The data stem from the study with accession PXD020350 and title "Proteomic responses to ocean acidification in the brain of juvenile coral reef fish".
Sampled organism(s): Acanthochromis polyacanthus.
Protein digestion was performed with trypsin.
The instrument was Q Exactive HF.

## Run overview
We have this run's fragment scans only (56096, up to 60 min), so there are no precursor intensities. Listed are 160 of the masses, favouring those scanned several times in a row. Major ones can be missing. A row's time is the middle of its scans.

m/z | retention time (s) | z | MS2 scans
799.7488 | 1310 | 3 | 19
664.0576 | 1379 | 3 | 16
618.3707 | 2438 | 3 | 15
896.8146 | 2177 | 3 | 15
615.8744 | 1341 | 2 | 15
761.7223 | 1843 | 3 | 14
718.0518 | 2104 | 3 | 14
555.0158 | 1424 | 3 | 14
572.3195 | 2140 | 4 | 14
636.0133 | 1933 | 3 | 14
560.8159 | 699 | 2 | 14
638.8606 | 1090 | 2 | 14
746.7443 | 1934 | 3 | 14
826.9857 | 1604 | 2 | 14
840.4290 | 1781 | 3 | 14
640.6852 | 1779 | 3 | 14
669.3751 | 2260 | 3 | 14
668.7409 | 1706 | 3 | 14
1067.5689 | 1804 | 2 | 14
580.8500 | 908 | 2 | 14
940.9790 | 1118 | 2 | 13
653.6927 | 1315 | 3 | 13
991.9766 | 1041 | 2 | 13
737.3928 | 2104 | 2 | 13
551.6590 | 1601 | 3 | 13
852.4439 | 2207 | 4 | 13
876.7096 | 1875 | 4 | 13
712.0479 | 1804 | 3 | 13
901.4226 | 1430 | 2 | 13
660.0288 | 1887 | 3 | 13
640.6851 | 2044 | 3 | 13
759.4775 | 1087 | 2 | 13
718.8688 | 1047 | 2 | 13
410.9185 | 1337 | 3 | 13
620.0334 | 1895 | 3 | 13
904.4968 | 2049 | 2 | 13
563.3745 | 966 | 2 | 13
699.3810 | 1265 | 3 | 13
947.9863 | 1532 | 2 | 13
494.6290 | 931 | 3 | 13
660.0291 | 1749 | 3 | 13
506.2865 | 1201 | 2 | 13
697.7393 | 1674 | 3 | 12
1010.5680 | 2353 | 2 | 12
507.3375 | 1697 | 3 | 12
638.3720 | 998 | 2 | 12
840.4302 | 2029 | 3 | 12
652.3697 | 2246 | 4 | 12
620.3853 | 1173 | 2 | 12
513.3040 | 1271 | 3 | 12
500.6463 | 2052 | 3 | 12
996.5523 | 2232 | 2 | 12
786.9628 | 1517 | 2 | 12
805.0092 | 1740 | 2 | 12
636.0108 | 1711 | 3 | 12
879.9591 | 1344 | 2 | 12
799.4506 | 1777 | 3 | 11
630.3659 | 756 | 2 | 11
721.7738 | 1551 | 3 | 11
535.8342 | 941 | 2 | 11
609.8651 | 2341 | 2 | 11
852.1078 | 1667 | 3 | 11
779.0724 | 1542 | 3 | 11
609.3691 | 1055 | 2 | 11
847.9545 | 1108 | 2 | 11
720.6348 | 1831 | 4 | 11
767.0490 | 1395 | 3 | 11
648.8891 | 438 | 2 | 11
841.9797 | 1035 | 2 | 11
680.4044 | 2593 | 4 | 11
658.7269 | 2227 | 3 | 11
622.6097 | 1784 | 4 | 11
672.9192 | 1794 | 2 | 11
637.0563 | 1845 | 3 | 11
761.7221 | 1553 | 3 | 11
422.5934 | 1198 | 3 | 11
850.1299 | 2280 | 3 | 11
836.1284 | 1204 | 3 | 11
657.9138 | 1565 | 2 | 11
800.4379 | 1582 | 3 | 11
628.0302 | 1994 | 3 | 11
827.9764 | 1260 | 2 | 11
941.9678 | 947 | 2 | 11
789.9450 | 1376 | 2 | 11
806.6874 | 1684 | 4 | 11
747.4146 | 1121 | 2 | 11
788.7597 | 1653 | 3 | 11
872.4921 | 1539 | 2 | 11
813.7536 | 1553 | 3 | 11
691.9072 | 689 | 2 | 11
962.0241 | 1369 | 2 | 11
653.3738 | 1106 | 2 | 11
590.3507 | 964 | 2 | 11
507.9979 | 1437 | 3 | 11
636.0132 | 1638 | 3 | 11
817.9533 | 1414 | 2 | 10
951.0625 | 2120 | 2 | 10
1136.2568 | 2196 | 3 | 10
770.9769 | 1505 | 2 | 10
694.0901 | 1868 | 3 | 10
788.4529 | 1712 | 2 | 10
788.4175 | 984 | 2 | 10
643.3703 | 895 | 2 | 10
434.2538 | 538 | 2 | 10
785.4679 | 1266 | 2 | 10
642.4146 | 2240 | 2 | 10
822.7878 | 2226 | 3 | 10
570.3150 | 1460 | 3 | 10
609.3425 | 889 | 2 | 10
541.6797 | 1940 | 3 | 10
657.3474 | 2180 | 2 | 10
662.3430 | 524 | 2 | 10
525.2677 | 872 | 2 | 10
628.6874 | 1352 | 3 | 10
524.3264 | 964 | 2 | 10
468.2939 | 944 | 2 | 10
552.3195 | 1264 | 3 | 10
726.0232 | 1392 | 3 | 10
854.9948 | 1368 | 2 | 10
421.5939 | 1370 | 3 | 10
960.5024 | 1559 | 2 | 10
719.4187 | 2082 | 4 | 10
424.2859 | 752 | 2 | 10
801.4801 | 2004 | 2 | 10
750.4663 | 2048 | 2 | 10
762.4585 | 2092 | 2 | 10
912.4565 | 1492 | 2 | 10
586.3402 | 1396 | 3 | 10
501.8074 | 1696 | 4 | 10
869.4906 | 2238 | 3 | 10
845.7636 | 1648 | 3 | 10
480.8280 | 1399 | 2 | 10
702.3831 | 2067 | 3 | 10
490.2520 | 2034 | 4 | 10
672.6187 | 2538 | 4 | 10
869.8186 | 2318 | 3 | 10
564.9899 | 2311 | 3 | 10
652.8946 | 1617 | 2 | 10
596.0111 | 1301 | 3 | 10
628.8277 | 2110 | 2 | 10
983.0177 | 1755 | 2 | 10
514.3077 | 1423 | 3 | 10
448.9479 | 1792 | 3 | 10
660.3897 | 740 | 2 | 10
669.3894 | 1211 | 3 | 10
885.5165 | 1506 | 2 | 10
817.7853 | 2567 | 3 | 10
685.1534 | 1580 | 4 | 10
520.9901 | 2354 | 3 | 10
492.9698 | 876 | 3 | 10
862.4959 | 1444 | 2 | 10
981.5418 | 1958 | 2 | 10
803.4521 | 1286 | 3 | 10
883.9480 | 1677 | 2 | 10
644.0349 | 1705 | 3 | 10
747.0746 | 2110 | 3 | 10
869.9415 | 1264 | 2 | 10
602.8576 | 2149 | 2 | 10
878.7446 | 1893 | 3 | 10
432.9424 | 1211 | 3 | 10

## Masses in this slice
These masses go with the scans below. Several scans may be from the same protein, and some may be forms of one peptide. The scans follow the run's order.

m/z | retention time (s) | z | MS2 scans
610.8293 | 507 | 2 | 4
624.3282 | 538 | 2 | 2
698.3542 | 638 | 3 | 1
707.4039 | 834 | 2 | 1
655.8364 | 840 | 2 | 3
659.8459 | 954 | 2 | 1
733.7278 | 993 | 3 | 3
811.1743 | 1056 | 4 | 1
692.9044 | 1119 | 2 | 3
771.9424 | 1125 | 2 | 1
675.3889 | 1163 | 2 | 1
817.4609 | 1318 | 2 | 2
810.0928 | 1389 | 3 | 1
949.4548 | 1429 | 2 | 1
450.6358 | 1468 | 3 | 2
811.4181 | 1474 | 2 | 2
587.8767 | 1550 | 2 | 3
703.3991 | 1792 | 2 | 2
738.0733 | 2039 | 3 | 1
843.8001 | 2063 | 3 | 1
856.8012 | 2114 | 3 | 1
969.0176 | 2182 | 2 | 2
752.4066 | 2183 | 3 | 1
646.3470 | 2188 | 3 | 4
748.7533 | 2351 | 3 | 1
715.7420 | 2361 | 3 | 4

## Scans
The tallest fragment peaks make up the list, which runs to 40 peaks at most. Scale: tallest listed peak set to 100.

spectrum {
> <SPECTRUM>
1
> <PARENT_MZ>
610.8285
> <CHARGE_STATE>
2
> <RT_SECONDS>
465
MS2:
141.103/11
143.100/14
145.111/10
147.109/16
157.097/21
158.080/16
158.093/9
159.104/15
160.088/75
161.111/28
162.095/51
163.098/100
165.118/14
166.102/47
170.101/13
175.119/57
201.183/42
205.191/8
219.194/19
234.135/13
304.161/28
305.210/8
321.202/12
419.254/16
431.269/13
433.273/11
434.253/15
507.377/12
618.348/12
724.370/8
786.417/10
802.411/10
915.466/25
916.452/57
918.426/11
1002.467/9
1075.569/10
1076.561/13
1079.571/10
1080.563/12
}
Peak assignments:
y1-NH3: 158.09
y1: 175.12
y2: 304.16
tag ion: 305.21
b1: 419.25
b3: 618.35
y7: 802.41
Proposed sequence: [iTRAQ8plex]-NAQVAEER (prob. 90%)
From: Myosin-9 (A0A3Q1ETH2)

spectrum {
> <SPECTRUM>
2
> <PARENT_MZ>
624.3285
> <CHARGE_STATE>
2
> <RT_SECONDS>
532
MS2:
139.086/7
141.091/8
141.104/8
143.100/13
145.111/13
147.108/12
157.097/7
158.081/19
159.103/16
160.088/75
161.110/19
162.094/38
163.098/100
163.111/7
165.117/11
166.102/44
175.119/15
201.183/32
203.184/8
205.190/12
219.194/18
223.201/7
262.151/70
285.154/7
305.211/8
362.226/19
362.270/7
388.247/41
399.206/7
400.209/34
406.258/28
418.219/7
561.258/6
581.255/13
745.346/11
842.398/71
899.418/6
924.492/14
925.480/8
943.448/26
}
Peak assignments:
y1: 175.12
y2: 262.15
tag ion: 305.21
b1: 406.26
y5: 561.26
int(PPSPSD): 581.26
y7: 745.35
y8: 842.40
Proposed sequence: [iTRAQ8plex]-TPPSPSDSR (prob. 99%)
From: Coiled-coil-helix-coiled-coil-helix domain containing 6b (A0A3Q1FXC5)

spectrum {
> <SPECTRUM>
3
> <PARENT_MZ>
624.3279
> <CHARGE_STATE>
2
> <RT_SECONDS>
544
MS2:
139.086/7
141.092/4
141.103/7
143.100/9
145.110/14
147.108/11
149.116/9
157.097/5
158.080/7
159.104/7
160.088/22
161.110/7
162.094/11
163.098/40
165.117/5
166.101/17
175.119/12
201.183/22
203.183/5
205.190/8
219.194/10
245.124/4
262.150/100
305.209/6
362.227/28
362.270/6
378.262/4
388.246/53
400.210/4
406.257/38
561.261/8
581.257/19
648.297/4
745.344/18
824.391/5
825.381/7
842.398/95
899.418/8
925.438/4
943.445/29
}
Same precursor as scan 2 and at about the same time. Shared peaks include that scan's b1, y1, y2, y5, y7 and y8.
Peak assignments:
y1: 175.12
y2-NH3: 245.12
y2: 262.15
tag ion: 305.21
a1: 378.26
b1: 406.26
y5: 561.26
int(PPSPSD): 581.26
y6: 648.30
y7: 745.34
y8-H2O: 824.39
y8: 842.40
Proposed sequence: [iTRAQ8plex]-TPPSPSDSR (prob. 99%)
From: Coiled-coil-helix-coiled-coil-helix domain containing 6b (A0A3Q1FXC5)

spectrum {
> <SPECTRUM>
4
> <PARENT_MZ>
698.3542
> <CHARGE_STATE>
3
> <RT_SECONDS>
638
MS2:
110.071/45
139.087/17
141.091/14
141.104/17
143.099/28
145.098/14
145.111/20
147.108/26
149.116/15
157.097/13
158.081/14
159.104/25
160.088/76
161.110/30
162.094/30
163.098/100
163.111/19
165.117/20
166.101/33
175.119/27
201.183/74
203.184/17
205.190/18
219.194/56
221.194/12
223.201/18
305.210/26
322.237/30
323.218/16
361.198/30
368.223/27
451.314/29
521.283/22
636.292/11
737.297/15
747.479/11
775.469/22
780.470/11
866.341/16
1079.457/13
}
Peak assignments:
y1: 175.12
tag ion: 305.21
y7: 737.30
a5: 747.48
b5: 775.47
y8: 866.34
y11: 1079.46
Proposed sequence: [iTRAQ8plex]-RGSAVPAAGGVEGESSSDR (prob. 90%)
From: IQ motif and SEC7 domain-containing protein 3 (A0A3Q1GNE1)

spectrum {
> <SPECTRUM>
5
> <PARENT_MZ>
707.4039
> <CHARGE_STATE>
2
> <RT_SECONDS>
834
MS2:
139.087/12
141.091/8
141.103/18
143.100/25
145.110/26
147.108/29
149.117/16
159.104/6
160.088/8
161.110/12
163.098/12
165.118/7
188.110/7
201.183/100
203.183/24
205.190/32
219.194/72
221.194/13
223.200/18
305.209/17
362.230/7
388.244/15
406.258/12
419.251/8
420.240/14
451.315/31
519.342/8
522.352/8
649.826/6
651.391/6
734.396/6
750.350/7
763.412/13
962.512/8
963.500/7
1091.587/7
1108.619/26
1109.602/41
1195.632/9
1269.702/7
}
Peak assignments:
tag ion: 305.21
b1: 406.26
y1: 451.32
b2: 519.34
y2: 522.35
y3: 651.39
b4: 763.41
Proposed sequence: [iTRAQ8plex]-TLEDEAK[iTRAQ8plex] (prob. 80%); or [iTRAQ8plex]-TLDEEAK[iTRAQ8plex] (prob. 10%)
The fragments do not clearly separate these candidates.
From: Myosin-9 (A0A3Q1ETH2), if the peptide is right

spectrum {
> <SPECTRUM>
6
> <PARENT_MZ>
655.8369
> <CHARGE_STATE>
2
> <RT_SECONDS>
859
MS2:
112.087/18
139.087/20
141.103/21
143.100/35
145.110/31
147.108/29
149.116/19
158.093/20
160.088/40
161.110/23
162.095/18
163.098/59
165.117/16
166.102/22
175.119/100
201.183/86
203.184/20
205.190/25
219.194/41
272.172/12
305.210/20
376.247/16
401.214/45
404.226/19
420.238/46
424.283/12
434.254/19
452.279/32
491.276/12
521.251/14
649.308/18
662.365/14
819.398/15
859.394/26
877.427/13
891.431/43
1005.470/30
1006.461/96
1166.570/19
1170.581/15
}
Peak assignments:
R-NH3 immonium: 112.09
y1-NH3: 158.09
y1: 175.12
tag ion: 305.21
b1: 420.24
y5: 649.31
b3: 662.37
y7: 891.43
Proposed sequence: [iTRAQ8plex]-DLEMTNQR (prob. 90%)
From: Myosin-9 (A0A3Q1ETH2)

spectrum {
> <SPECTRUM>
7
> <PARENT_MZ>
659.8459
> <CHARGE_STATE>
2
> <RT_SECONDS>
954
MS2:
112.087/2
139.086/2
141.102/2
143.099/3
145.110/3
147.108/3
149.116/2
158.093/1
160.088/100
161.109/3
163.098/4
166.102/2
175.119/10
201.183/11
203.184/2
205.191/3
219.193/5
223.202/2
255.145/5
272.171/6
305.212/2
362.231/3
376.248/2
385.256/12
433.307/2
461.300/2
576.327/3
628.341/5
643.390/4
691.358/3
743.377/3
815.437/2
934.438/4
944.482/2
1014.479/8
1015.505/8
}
Peak assignments:
R-NH3 immonium: 112.09
y1-NH3: 158.09
y1: 175.12
y2-NH3: 255.15
y2: 272.17
tag ion: 305.21
b1: 362.23
y3: 385.26
a2: 433.31
b2: 461.30
b3: 576.33
y6: 628.34
b4: 691.36
y7: 743.38
b7: 934.44
Proposed sequence: [iTRAQ8plex]-GVDDGADIPR (prob. 99%)
From: IQ motif and SEC7 domain-containing protein 3 (A0A3Q1GNE1)

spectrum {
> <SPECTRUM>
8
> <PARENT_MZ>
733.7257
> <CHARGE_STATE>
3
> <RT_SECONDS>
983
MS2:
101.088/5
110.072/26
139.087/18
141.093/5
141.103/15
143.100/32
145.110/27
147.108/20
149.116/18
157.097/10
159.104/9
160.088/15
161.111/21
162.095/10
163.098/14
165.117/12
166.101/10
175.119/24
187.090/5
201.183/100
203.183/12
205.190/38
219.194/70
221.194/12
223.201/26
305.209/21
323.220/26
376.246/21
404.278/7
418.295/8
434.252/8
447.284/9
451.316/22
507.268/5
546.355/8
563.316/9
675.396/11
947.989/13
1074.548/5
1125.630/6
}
Peak assignments:
H immonium: 110.07
y1: 175.12
tag ion: 305.21
b1: 376.25
b2: 447.28
y4: 507.27
b3: 546.36
y7^2+: 563.32
b4: 675.40
b7: 1074.55
y7: 1125.63
Proposed sequence: [iTRAQ8plex]-AAVEHFDGK[iTRAQ8plex]EFQGR (prob. 99%)
From: EWS RNA-binding protein 1b (A0A3Q1FCR4)

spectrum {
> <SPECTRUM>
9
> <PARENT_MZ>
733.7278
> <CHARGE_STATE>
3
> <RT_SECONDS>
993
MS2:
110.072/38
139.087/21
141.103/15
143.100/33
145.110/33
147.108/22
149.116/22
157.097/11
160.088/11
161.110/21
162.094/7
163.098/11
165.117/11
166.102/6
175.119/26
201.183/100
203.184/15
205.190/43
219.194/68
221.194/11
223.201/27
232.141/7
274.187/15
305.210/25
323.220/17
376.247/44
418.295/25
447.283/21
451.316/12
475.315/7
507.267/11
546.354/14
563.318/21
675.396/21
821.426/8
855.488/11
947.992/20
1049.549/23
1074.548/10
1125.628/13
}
The same precursor as scan 8 and at about the same time. Shared peaks include that scan's b2, b3, b4, b7, y1, y4, y7 and y7^2+.
Peak assignments:
H immonium: 110.07
y1: 175.12
y2: 232.14
tag ion: 305.21
b1: 376.25
b2: 447.28
y4: 507.27
b3: 546.35
y7^2+: 563.32
b4: 675.40
b7: 1074.55
y7: 1125.63
Proposed sequence: [iTRAQ8plex]-AAVEHFDGK[iTRAQ8plex]EFQGR (prob. 99%)
From: EWS RNA-binding protein 1b (A0A3Q1FCR4)

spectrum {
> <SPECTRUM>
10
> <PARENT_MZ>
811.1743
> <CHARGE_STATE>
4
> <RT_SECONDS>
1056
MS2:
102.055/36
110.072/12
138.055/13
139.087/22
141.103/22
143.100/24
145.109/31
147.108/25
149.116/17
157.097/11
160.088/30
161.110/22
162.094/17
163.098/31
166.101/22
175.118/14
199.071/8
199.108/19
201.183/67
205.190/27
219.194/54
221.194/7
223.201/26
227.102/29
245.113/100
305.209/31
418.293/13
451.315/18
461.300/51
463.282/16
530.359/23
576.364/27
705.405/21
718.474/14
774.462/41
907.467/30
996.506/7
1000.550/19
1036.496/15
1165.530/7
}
Peak assignments:
E immonium: 102.06
y2-H2O: 227.10
y2: 245.11
tag ion: 305.21
b2: 463.28
b3: 576.36
b4: 705.41
y4: 774.46
b6: 907.47
y6: 1000.55
b7: 1036.50
b8: 1165.53
Proposed sequence: [iTRAQ8plex]-TGIESDEESEPK[iTRAQ8plex]TETPEPK[iTRAQ8plex]PE (prob. 90%)
From: Myosin-9 (A0A3Q1ETH2)

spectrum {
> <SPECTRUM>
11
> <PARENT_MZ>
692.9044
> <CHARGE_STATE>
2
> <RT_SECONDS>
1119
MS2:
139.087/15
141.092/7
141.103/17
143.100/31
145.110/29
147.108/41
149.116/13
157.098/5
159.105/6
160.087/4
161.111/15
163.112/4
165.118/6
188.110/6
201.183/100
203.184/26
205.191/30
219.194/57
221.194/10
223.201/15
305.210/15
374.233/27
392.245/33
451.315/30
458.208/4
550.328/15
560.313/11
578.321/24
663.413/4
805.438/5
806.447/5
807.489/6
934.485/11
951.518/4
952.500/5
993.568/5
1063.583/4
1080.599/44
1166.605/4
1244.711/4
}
Peak assignments: no ion series assigned
Proposed sequence: no confident match

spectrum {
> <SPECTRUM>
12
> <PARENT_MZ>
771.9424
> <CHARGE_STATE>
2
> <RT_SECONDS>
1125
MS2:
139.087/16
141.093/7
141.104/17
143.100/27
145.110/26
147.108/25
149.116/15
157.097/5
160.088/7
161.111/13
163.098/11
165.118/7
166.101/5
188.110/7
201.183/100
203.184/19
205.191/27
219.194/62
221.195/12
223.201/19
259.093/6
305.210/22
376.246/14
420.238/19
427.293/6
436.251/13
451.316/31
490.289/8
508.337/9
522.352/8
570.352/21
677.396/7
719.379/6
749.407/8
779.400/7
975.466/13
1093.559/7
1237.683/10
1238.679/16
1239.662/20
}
Peak assignments:
tag ion: 305.21
b1: 376.25
y1: 451.32
b2: 490.29
y2: 522.35
b5: 779.40
Proposed sequence: [iTRAQ8plex]-ANMSALEAK[iTRAQ8plex] (prob. 90%)
From: Myosin-9 (A0A3Q1ETH2)

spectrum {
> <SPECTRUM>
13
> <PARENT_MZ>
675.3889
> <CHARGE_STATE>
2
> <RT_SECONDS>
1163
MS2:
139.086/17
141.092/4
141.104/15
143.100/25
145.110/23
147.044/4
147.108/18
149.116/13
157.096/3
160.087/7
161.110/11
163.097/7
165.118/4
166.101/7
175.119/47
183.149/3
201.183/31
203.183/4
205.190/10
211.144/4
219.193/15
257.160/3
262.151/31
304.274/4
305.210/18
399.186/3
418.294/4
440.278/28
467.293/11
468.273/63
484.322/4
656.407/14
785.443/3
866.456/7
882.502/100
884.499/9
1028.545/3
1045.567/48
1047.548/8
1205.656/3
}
Peak assignments:
y1: 175.12
int(PI-CO): 183.15
int(PI): 211.14
y2-NH3: 257.16
tag ion: 305.21
int(PETA): 399.19
a1: 440.28
y4-NH3: 467.29
b1: 468.27
y4: 484.32
y6: 656.41
y7: 785.44
b5: 866.46
y8: 882.50
Proposed sequence: [iTRAQ8plex]-YPETAPIVR (prob. 99%)
From: Ubiquitin-conjugating enzyme E2 variant 2 (A0A3Q1FYY5)

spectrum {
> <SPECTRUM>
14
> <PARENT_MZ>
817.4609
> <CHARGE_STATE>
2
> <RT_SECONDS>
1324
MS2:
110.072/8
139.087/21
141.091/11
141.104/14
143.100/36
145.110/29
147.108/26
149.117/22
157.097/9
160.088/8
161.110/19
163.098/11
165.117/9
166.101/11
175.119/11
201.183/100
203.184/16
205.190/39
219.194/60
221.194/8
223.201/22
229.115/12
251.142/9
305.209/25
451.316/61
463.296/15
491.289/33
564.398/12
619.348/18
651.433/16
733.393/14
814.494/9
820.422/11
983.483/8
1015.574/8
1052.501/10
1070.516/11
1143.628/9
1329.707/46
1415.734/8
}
Peak assignments:
tag ion: 305.21
y1: 451.32
a1: 463.30
b1: 491.29
y2: 564.40
b2: 619.35
y3: 651.43
b3: 733.39
y4: 814.49
b4: 820.42
b5: 983.48
y6: 1015.57
b6-H2O: 1052.50
b6: 1070.52
y7: 1143.63
Proposed sequence: [iTRAQ8plex]-WQNSYSIK[iTRAQ8plex] (prob. 99%)
From: Ubiquitin-conjugating enzyme E2 variant 2 (A0A3Q1FYY5)

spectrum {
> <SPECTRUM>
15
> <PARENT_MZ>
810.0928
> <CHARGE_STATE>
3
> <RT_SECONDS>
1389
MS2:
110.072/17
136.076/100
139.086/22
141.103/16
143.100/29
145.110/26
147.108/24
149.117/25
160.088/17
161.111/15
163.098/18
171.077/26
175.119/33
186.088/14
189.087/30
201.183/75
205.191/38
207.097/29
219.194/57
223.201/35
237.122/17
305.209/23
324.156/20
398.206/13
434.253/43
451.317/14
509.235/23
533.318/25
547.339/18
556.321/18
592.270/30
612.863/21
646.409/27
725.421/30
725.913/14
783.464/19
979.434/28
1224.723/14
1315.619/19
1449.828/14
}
Peak assignments:
Y immonium: 136.08
y2-H2O: 189.09
y2: 207.10
tag ion: 305.21
int(PPE): 324.16
b1: 434.25
int(PPEGQ): 509.24
b4^2+: 556.32
b5^2+: 612.86
b7^2+: 725.42
y9: 979.43
b5: 1224.72
b7: 1449.83
Proposed sequence: [iTRAQ8plex]-ENMK[iTRAQ8plex]LPQPPEGQTYST (prob. 90%)
From: Ubiquitin-conjugating enzyme E2 variant 2 (A0A3Q1FYY5)

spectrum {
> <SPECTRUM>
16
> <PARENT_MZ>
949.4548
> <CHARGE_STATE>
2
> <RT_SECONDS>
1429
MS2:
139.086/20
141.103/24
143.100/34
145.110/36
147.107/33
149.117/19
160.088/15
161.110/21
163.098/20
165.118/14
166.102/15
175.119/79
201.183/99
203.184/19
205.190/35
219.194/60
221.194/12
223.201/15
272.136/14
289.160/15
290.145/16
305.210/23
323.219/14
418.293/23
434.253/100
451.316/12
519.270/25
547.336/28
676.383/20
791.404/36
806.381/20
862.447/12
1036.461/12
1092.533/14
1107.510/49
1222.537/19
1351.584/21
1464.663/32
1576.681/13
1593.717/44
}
Peak assignments:
y1: 175.12
y2-NH3: 272.14
y2: 289.16
tag ion: 305.21
b1: 434.25
y4: 519.27
b2: 547.34
b3: 676.38
b4: 791.40
y7: 806.38
b5: 862.45
y9: 1036.46
b7: 1092.53
y10: 1107.51
y11: 1222.54
y12: 1351.58
y13: 1464.66
Proposed sequence: [iTRAQ8plex]-ELEDATESAEVMNR (prob. 99%)
From: Myosin-9 (A0A3Q1ETH2)

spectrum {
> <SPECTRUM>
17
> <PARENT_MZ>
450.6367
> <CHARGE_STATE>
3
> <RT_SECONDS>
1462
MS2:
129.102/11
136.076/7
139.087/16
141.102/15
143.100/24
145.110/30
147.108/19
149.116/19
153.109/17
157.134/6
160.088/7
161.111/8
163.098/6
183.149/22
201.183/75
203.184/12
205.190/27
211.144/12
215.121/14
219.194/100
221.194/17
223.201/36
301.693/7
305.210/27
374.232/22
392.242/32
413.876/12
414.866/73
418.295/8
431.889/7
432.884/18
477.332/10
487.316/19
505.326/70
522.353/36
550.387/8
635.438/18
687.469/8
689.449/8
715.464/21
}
Peak assignments:
tag ion: 305.21
b1: 392.24
a2: 477.33
b2-H2O: 487.32
b2: 505.33
y2: 522.35
y3: 635.44
a4: 687.47
b4: 715.46
Proposed sequence: [iTRAQ8plex]-SIPILAK[iTRAQ8plex] (prob. 98%)
From: Ubiquitin-conjugating enzyme E2 variant 2 (A0A3Q1FYY5)

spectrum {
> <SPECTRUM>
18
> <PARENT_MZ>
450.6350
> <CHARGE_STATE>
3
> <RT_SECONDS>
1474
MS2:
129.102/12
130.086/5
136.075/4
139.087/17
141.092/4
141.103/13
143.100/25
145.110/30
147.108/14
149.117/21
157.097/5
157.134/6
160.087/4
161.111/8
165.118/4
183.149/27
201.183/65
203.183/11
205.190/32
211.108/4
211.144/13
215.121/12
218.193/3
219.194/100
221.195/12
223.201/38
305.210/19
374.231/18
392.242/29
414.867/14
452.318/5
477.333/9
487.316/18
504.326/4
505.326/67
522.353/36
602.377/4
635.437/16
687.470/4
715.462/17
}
Same precursor as scan 17 and at about the same time. Recurring here: scan 17's b1, b2, b4, y2 and y3.
Peak assignments:
tag ion: 305.21
b1: 392.24
a2: 477.33
b2-H2O: 487.32
b2: 505.33
y2: 522.35
b3: 602.38
y3: 635.44
a4: 687.47
b4: 715.46
Proposed sequence: [iTRAQ8plex]-SIPILAK[iTRAQ8plex] (prob. 98%)
From: Ubiquitin-conjugating enzyme E2 variant 2 (A0A3Q1FYY5)

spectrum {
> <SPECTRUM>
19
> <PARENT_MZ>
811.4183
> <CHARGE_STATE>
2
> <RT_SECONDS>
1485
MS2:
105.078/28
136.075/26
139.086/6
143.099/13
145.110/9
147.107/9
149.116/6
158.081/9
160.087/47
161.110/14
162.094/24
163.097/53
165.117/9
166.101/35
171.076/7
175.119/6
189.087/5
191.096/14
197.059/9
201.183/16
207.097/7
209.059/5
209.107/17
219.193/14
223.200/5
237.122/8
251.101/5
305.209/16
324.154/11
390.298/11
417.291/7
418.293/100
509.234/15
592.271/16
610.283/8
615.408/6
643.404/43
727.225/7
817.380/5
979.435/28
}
Compared with scan 15, the neutral mass is about 806.43 Da lighter. The peaks in common include scan 15's y2 and y9. Shifted by that mass: scan 15's b5 to 418.29 (b1 here), b7 to 643.40 (b3 here).
Peak assignments:
Y immonium: 136.08
y2-H2O: 189.09
y2: 207.10
int(PPE): 324.15
a1: 390.30
b1: 418.29
int(PPEGQ): 509.23
int(PPEGQT): 610.28
a3: 615.41
b3: 643.40
y9: 979.44
Proposed sequence: [iTRAQ8plex]-LPQPPEGQTYST (prob. 90%)
From: Ubiquitin-conjugating enzyme E2 variant 2 (A0A3Q1FYY5)

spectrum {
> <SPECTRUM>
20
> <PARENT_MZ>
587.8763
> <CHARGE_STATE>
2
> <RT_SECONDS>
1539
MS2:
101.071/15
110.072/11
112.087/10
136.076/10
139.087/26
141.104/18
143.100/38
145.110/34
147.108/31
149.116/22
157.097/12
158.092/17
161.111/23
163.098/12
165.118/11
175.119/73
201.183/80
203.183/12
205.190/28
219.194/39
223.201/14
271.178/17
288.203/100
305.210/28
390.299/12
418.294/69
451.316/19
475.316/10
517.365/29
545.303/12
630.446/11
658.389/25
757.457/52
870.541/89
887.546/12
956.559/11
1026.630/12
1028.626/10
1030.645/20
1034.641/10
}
Peak assignments:
Q immonium: 101.07
R-NH3 immonium: 112.09
y1-NH3: 158.09
y1: 175.12
y2-NH3: 271.18
y2: 288.20
tag ion: 305.21
a1: 390.30
b1: 418.29
b2: 517.37
y4: 545.30
b3: 630.45
y5: 658.39
y6: 757.46
b5: 887.55
Proposed sequence: [iTRAQ8plex]-IVLQELR (prob. 95%)
From: Ubiquitin-conjugating enzyme E2 variant 2 (A0A3Q1FYY5)

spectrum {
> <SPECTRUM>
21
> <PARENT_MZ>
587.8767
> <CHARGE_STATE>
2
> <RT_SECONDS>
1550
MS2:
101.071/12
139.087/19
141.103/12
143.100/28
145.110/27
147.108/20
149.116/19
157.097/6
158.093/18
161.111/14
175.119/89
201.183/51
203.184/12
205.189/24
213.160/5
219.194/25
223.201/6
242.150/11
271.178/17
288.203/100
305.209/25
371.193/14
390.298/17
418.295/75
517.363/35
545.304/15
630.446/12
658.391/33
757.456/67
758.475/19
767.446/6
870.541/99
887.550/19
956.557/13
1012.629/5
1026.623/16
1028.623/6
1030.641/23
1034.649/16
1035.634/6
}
The same precursor as scan 20 and at about the same time. The peaks in common include scan 20's b2, b3, b5, y1, y2, y4, y5 and y6.
Peak assignments:
Q immonium: 101.07
y1-NH3: 158.09
y1: 175.12
int(VL): 213.16
int(LQ): 242.15
y2-NH3: 271.18
y2: 288.20
int(LQE): 371.19
a1: 390.30
b1: 418.30
b2: 517.36
y4: 545.30
b3: 630.45
y5: 658.39
y6: 757.46
b5: 887.55
Proposed sequence: [iTRAQ8plex]-IVLQELR (prob. 95%)
From: Ubiquitin-conjugating enzyme E2 variant 2 (A0A3Q1FYY5)

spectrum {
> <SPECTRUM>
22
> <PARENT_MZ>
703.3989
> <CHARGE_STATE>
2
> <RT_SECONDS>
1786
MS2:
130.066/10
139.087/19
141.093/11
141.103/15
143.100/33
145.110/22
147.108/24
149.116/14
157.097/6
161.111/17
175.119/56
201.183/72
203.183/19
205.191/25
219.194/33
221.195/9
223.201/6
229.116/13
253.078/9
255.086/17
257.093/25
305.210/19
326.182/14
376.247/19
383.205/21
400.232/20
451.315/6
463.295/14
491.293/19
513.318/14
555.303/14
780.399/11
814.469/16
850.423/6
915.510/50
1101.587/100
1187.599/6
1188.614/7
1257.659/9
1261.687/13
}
Peak assignments:
y1: 175.12
y3-NH3: 326.18
y4-NH3: 383.21
y4: 400.23
a1: 463.30
b1: 491.29
y5: 513.32
b4: 780.40
y8: 814.47
y9: 915.51
Proposed sequence: [iTRAQ8plex]-WTGMIIGPAR (prob. 99%)
From: Ubiquitin-conjugating enzyme E2 variant 2 (A0A3Q1FYY5)

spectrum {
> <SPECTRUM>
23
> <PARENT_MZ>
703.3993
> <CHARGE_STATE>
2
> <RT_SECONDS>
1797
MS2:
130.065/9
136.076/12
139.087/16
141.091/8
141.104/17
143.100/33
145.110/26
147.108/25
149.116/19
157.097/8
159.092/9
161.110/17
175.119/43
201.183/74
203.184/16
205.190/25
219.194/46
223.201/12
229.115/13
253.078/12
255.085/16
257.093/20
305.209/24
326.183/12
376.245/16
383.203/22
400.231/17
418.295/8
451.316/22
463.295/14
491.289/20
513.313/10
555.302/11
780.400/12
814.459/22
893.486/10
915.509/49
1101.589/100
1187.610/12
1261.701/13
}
The same precursor as scan 22 and at about the same time. Shared peaks include scan 22's b1, b4, y1, y4, y5, y8 and y9.
Peak assignments:
W immonium: 159.09
y1: 175.12
y3-NH3: 326.18
y4-NH3: 383.20
y4: 400.23
a1: 463.30
b1: 491.29
y5: 513.31
b4: 780.40
y8: 814.46
b5: 893.49
y9: 915.51
Proposed sequence: [iTRAQ8plex]-WTGMIIGPAR (prob. 99%)
From: Ubiquitin-conjugating enzyme E2 variant 2 (A0A3Q1FYY5)

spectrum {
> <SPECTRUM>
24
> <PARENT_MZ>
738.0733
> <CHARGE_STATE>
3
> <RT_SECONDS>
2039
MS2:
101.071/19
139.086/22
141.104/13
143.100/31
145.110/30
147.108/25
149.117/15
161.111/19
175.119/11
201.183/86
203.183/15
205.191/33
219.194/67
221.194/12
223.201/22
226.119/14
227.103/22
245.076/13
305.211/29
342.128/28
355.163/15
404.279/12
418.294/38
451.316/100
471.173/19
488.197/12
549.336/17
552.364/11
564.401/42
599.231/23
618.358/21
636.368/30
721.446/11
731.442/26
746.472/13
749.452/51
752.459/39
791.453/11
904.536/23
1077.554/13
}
Peak assignments:
Q immonium: 101.07
tag ion: 305.21
int(PED): 342.13
b1: 418.29
y1: 451.32
int(PEDE): 471.17
b2: 549.34
y2: 564.40
int(PEDEQ): 599.23
b3-H2O: 618.36
b3: 636.37
b4-H2O: 731.44
b4: 749.45
y4: 752.46
Proposed sequence: [iTRAQ8plex]-IMSIPEDEQIGMLK[iTRAQ8plex] (prob. 99%)
From: Myosin-9 (A0A3Q1ETH2)

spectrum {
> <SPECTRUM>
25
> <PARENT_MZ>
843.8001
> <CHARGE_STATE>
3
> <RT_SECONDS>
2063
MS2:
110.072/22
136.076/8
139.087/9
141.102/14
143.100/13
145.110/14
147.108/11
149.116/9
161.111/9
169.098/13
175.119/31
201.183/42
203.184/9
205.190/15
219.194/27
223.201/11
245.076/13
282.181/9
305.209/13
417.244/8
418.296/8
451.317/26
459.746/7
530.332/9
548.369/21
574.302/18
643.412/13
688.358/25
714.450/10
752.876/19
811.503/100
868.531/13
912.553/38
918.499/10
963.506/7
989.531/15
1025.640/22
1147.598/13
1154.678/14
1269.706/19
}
Peak assignments:
int(PA-CO): 141.10
int(PA): 169.10
y1: 175.12
int(DE): 245.08
int(PAL): 282.18
y3: 417.24
b6^2+: 459.75
y4: 530.33
b9^2+: 574.30
y5: 643.41
b11^2+: 688.36
y6: 714.45
b12^2+: 752.88
y7: 811.50
y8: 912.55
b6: 918.50
b7: 989.53
y9: 1025.64
b9: 1147.60
y10: 1154.68
y11: 1269.71
Proposed sequence: [iTRAQ8plex]-ERDAAAATGLDELTPALILER (prob. 99%)
From: Coiled-coil-helix-coiled-coil-helix domain containing 6b (A0A3Q1FXC5)

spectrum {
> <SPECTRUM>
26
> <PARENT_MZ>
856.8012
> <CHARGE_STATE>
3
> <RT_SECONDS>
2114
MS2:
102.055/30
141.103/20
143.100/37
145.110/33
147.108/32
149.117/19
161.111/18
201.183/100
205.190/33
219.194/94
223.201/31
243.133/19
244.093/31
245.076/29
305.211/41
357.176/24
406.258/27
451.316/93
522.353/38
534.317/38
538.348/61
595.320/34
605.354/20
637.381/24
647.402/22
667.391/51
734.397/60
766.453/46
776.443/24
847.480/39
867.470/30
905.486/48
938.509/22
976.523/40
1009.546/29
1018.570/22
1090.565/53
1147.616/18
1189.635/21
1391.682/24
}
Peak assignments:
E immonium: 102.06
tag ion: 305.21
int(LEN): 357.18
b1: 406.26
y1: 451.32
b2: 534.32
y2: 538.35
b3: 605.35
y3: 667.39
b4: 734.40
y4: 766.45
b5: 847.48
b6: 976.52
y6: 1009.55
b7: 1090.57
b8: 1189.64
Proposed sequence: [iTRAQ8plex]-TQAELENVTGVLNEVESK[iTRAQ8plex] (prob. 99%)
From: Myosin-9 (A0A3Q1ETH2)
Probably co-isolated: [iTRAQ8plex]-TQLEELEDELQATEDAK[iTRAQ8plex] (3+), giving y2 522.35, y3 637.38, b3 647.40, b4 776.44, y5 867.47, b5 905.49, y6 938.51, b6 1018.57, b7 1147.62, b9 1391.68

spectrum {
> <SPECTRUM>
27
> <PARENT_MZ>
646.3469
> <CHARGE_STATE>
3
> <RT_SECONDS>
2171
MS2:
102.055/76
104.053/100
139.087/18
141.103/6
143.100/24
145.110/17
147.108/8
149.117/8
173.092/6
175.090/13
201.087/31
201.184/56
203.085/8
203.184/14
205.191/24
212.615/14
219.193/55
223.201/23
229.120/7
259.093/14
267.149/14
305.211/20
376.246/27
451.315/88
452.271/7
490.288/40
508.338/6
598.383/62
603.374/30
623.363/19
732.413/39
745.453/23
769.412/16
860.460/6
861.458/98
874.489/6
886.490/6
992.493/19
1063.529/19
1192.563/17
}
Peak assignments:
E immonium: 102.06
M immonium: 104.05
int(AE-CO): 173.09
int(MA-CO): 175.09
int(AE): 201.09
int(MA): 203.09
tag ion: 305.21
b1: 376.25
y1: 451.32
b2: 490.29
y2: 598.38
b3: 603.37
b4: 732.41
y3: 745.45
b5: 861.46
y4: 874.49
b6: 992.49
b7: 1063.53
b8: 1192.56
Proposed sequence: [iTRAQ8plex]-ANLEEMAEFFK[iTRAQ8plex] (prob. 99%)
From: EWS RNA-binding protein 1b (A0A3Q1FCR4)

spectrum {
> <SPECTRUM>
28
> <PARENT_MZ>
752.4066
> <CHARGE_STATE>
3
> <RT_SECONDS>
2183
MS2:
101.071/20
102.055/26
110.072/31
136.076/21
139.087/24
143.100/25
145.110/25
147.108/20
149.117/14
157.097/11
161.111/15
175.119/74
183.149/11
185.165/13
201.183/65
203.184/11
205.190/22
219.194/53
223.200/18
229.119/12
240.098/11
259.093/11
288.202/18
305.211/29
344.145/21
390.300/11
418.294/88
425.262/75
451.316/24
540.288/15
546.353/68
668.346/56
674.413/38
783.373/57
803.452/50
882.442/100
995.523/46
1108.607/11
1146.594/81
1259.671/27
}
Peak assignments:
Q immonium: 101.07
E immonium: 102.06
H immonium: 110.07
y1: 175.12
int(LD): 229.12
y2: 288.20
tag ion: 305.21
int(LDD): 344.15
a1: 390.30
b1: 418.29
y3: 425.26
y4: 540.29
b2: 546.35
y5: 668.35
b3: 674.41
y6: 783.37
b4: 803.45
y7: 882.44
y8: 995.52
y9: 1108.61
b7: 1146.59
b8: 1259.67
Proposed sequence: [iTRAQ8plex]-LQQELDDLIVDQDHLR as its M+1 isotope (prob. 99%)
From: Myosin-9 (A0A3Q1ETH2)

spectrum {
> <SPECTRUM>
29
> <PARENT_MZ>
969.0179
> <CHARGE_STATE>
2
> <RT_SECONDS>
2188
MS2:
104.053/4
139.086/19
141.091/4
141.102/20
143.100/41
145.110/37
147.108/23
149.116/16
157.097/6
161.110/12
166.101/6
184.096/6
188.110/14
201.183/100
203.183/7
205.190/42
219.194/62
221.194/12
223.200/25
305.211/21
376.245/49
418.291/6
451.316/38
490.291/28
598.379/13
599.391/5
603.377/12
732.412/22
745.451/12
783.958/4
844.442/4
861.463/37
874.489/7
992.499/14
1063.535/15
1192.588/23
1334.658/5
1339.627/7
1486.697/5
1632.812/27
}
Same neutral mass as scan 27, in a different charge state and at about the same time. The peaks in common include scan 27's b5, b6, b7, b8, y1, y2, y3 and y4.
Peak assignments:
M immonium: 104.05
tag ion: 305.21
b1: 376.25
y1: 451.32
b2: 490.29
y2: 598.38
b3: 603.38
b4: 732.41
y3: 745.45
b5-NH3: 844.44
b5: 861.46
y4: 874.49
b6: 992.50
b7: 1063.54
b8: 1192.59
y8: 1334.66
b9: 1339.63
b10: 1486.70
Proposed sequence: [iTRAQ8plex]-ANLEEMAEFFK[iTRAQ8plex] (prob. 99%)
From: EWS RNA-binding protein 1b (A0A3Q1FCR4)

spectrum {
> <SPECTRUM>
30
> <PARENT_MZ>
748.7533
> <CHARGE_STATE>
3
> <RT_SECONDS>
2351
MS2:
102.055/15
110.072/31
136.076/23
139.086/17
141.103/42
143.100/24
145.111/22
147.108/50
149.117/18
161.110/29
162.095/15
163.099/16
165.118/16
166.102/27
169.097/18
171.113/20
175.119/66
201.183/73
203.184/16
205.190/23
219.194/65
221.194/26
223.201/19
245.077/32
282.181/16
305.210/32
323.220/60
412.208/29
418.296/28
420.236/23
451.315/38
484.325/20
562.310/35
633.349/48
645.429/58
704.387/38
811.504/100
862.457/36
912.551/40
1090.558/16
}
Against scan 25, this peptide measures about 285.14 Da lighter. Shared peaks include scan 25's y1, y7 and y8. Moved by the same mass: scan 25's b6 to 633.35 (b4 here), b7 to 704.39 (b5 here), b9 to 862.46 (b7 here).
Peak assignments:
E immonium: 102.06
y1: 175.12
int(PAL): 282.18
tag ion: 305.21
b1: 420.24
b3: 562.31
b4: 633.35
b5: 704.39
y7: 811.50
b7: 862.46
y8: 912.55
b9: 1090.56
Proposed sequence: [iTRAQ8plex]-DAAAATGLDELTPALILER (prob. 99%)
From: Coiled-coil-helix-coiled-coil-helix domain containing 6b (A0A3Q1FXC5)

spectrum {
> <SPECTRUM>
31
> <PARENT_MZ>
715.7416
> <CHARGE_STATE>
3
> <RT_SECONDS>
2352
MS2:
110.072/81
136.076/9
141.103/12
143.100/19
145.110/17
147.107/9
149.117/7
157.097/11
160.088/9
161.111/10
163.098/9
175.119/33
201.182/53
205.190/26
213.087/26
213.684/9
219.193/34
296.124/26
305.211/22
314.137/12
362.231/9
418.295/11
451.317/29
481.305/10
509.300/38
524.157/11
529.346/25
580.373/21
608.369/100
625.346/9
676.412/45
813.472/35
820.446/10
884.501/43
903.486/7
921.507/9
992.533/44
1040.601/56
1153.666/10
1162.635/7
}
Peak assignments:
H immonium: 110.07
int(GV): 157.10
y1: 175.12
int(PD): 213.09
tag ion: 305.21
b1: 362.23
a2: 481.31
b2: 509.30
y4: 529.35
a3: 580.37
b3: 608.37
y5: 676.41
y6: 813.47
b5: 820.45
y7: 884.50
b6-H2O: 903.49
b6: 921.51
b7: 992.53
y9: 1040.60
y10: 1153.67
b9: 1162.64
Proposed sequence: [iTRAQ8plex]-GFVPDTAIGVAHFLLQR (prob. 99%)
From: IQ motif and SEC7 domain-containing protein 3 (A0A3Q1GNE1)

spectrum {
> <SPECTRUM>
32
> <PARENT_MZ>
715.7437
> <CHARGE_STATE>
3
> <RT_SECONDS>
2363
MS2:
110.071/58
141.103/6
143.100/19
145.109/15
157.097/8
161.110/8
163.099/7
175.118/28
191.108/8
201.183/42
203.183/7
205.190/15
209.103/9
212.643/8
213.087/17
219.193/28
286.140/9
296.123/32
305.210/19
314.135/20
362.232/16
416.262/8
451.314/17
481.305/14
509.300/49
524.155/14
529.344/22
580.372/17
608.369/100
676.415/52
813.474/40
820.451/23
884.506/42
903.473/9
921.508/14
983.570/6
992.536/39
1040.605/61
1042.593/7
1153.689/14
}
The same precursor as scan 31 and at about the same time. Shared peaks include that scan's b7, y1, y4, y5, y6, y7, y9 and y10.
Peak assignments:
H immonium: 110.07
int(GV): 157.10
y1: 175.12
int(AH): 209.10
int(PD): 213.09
int(PDT-H2O): 296.12
tag ion: 305.21
int(PDT): 314.14
b1: 362.23
y3: 416.26
a2: 481.31
b2: 509.30
y4: 529.34
a3: 580.37
b3: 608.37
y5: 676.42
y6: 813.47
b5: 820.45
y7: 884.51
b6-H2O: 903.47
b6: 921.51
y8: 983.57
b7: 992.54
y9: 1040.61
y10: 1153.69
Proposed sequence: [iTRAQ8plex]-GFVPDTAIGVAHFLLQR (prob. 99%)
From: IQ motif and SEC7 domain-containing protein 3 (A0A3Q1GNE1)

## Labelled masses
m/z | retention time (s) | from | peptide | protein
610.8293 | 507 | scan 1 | [iTRAQ8plex]-NAQVAEER | Myosin-9 (A0A3Q1ETH2)
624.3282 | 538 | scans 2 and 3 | [iTRAQ8plex]-TPPSPSDSR | Coiled-coil-helix-coiled-coil-helix domain containing 6b (A0A3Q1FXC5)
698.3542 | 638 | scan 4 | [iTRAQ8plex]-RGSAVPAAGGVEGESSSDR | IQ motif and SEC7 domain-containing protein 3 (A0A3Q1GNE1)
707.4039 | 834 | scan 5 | [iTRAQ8plex]-TLEDEAK[iTRAQ8plex] (uncertain) | Myosin-9 (A0A3Q1ETH2), if the peptide is right
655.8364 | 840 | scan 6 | [iTRAQ8plex]-DLEMTNQR | Myosin-9 (A0A3Q1ETH2)
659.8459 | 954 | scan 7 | [iTRAQ8plex]-GVDDGADIPR | IQ motif and SEC7 domain-containing protein 3 (A0A3Q1GNE1)
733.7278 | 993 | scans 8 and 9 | [iTRAQ8plex]-AAVEHFDGK[iTRAQ8plex]EFQGR | EWS RNA-binding protein 1b (A0A3Q1FCR4)
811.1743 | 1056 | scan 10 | [iTRAQ8plex]-TGIESDEESEPK[iTRAQ8plex]TETPEPK[iTRAQ8plex]PE | Myosin-9 (A0A3Q1ETH2)
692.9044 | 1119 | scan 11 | unassigned | -
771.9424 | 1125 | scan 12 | [iTRAQ8plex]-ANMSALEAK[iTRAQ8plex] | Myosin-9 (A0A3Q1ETH2)
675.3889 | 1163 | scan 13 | [iTRAQ8plex]-YPETAPIVR | Ubiquitin-conjugating enzyme E2 variant 2 (A0A3Q1FYY5)
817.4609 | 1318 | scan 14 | [iTRAQ8plex]-WQNSYSIK[iTRAQ8plex] | Ubiquitin-conjugating enzyme E2 variant 2 (A0A3Q1FYY5)
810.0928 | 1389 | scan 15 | [iTRAQ8plex]-ENMK[iTRAQ8plex]LPQPPEGQTYST | Ubiquitin-conjugating enzyme E2 variant 2 (A0A3Q1FYY5)
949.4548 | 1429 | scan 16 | [iTRAQ8plex]-ELEDATESAEVMNR | Myosin-9 (A0A3Q1ETH2)
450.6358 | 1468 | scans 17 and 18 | [iTRAQ8plex]-SIPILAK[iTRAQ8plex] | Ubiquitin-conjugating enzyme E2 variant 2 (A0A3Q1FYY5)
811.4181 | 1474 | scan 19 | [iTRAQ8plex]-LPQPPEGQTYST | Ubiquitin-conjugating enzyme E2 variant 2 (A0A3Q1FYY5)
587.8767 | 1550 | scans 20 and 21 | [iTRAQ8plex]-IVLQELR | Ubiquitin-conjugating enzyme E2 variant 2 (A0A3Q1FYY5)
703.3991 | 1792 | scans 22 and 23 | [iTRAQ8plex]-WTGMIIGPAR | Ubiquitin-conjugating enzyme E2 variant 2 (A0A3Q1FYY5)
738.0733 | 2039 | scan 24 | [iTRAQ8plex]-IMSIPEDEQIGMLK[iTRAQ8plex] | Myosin-9 (A0A3Q1ETH2)
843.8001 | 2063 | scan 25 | [iTRAQ8plex]-ERDAAAATGLDELTPALILER | Coiled-coil-helix-coiled-coil-helix domain containing 6b (A0A3Q1FXC5)
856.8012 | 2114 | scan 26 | [iTRAQ8plex]-TQAELENVTGVLNEVESK[iTRAQ8plex] | Myosin-9 (A0A3Q1ETH2)
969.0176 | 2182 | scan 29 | [iTRAQ8plex]-ANLEEMAEFFK[iTRAQ8plex] | EWS RNA-binding protein 1b (A0A3Q1FCR4)
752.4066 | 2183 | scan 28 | [iTRAQ8plex]-LQQELDDLIVDQDHLR as its M+1 isotope | Myosin-9 (A0A3Q1ETH2)
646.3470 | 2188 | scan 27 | [iTRAQ8plex]-ANLEEMAEFFK[iTRAQ8plex] | EWS RNA-binding protein 1b (A0A3Q1FCR4)
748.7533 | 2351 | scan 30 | [iTRAQ8plex]-DAAAATGLDELTPALILER | Coiled-coil-helix-coiled-coil-helix domain containing 6b (A0A3Q1FXC5)
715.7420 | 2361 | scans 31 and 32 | [iTRAQ8plex]-GFVPDTAIGVAHFLLQR | IQ motif and SEC7 domain-containing protein 3 (A0A3Q1GNE1)

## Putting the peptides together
- Scans 1, 6, 10, 12, 16, 24, 26 and 28: 8 peptides of Myosin-9 (A0A3Q1ETH2). These scans cover residues 326-339, 1274-1291, 1389-1396, 1414-1429, 1713-1720, 1803-1811, 1895-1908 and 1933-1953 of its 1953 residues. Scan 5 may belong here too.
- Scans 2, 3, 25 and 30: 3 peptides of Coiled-coil-helix-coiled-coil-helix domain containing 6b (A0A3Q1FXC5). These scans cover residues 48-56 and 98-118 of its 242 residues.
- Scans 4, 7, 31 and 32: 3 peptides of IQ motif and SEC7 domain-containing protein 3 (A0A3Q1GNE1). These scans cover residues 503-521, 627-643 and 765-774 of its 1127 residues.
- Scans 8, 9, 27 and 29: 2 peptides of EWS RNA-binding protein 1b (A0A3Q1FCR4). These scans cover residues 333-343 and 386-399 of its 602 residues.
- Scans 13, 14, 15, 17, 18, 19, 20, 21, 22 and 23: 7 peptides of Ubiquitin-conjugating enzyme E2 variant 2 (A0A3Q1FYY5). These scans cover residues 46-55, 73-81, 102-123 and 130-145 of its 145 residues.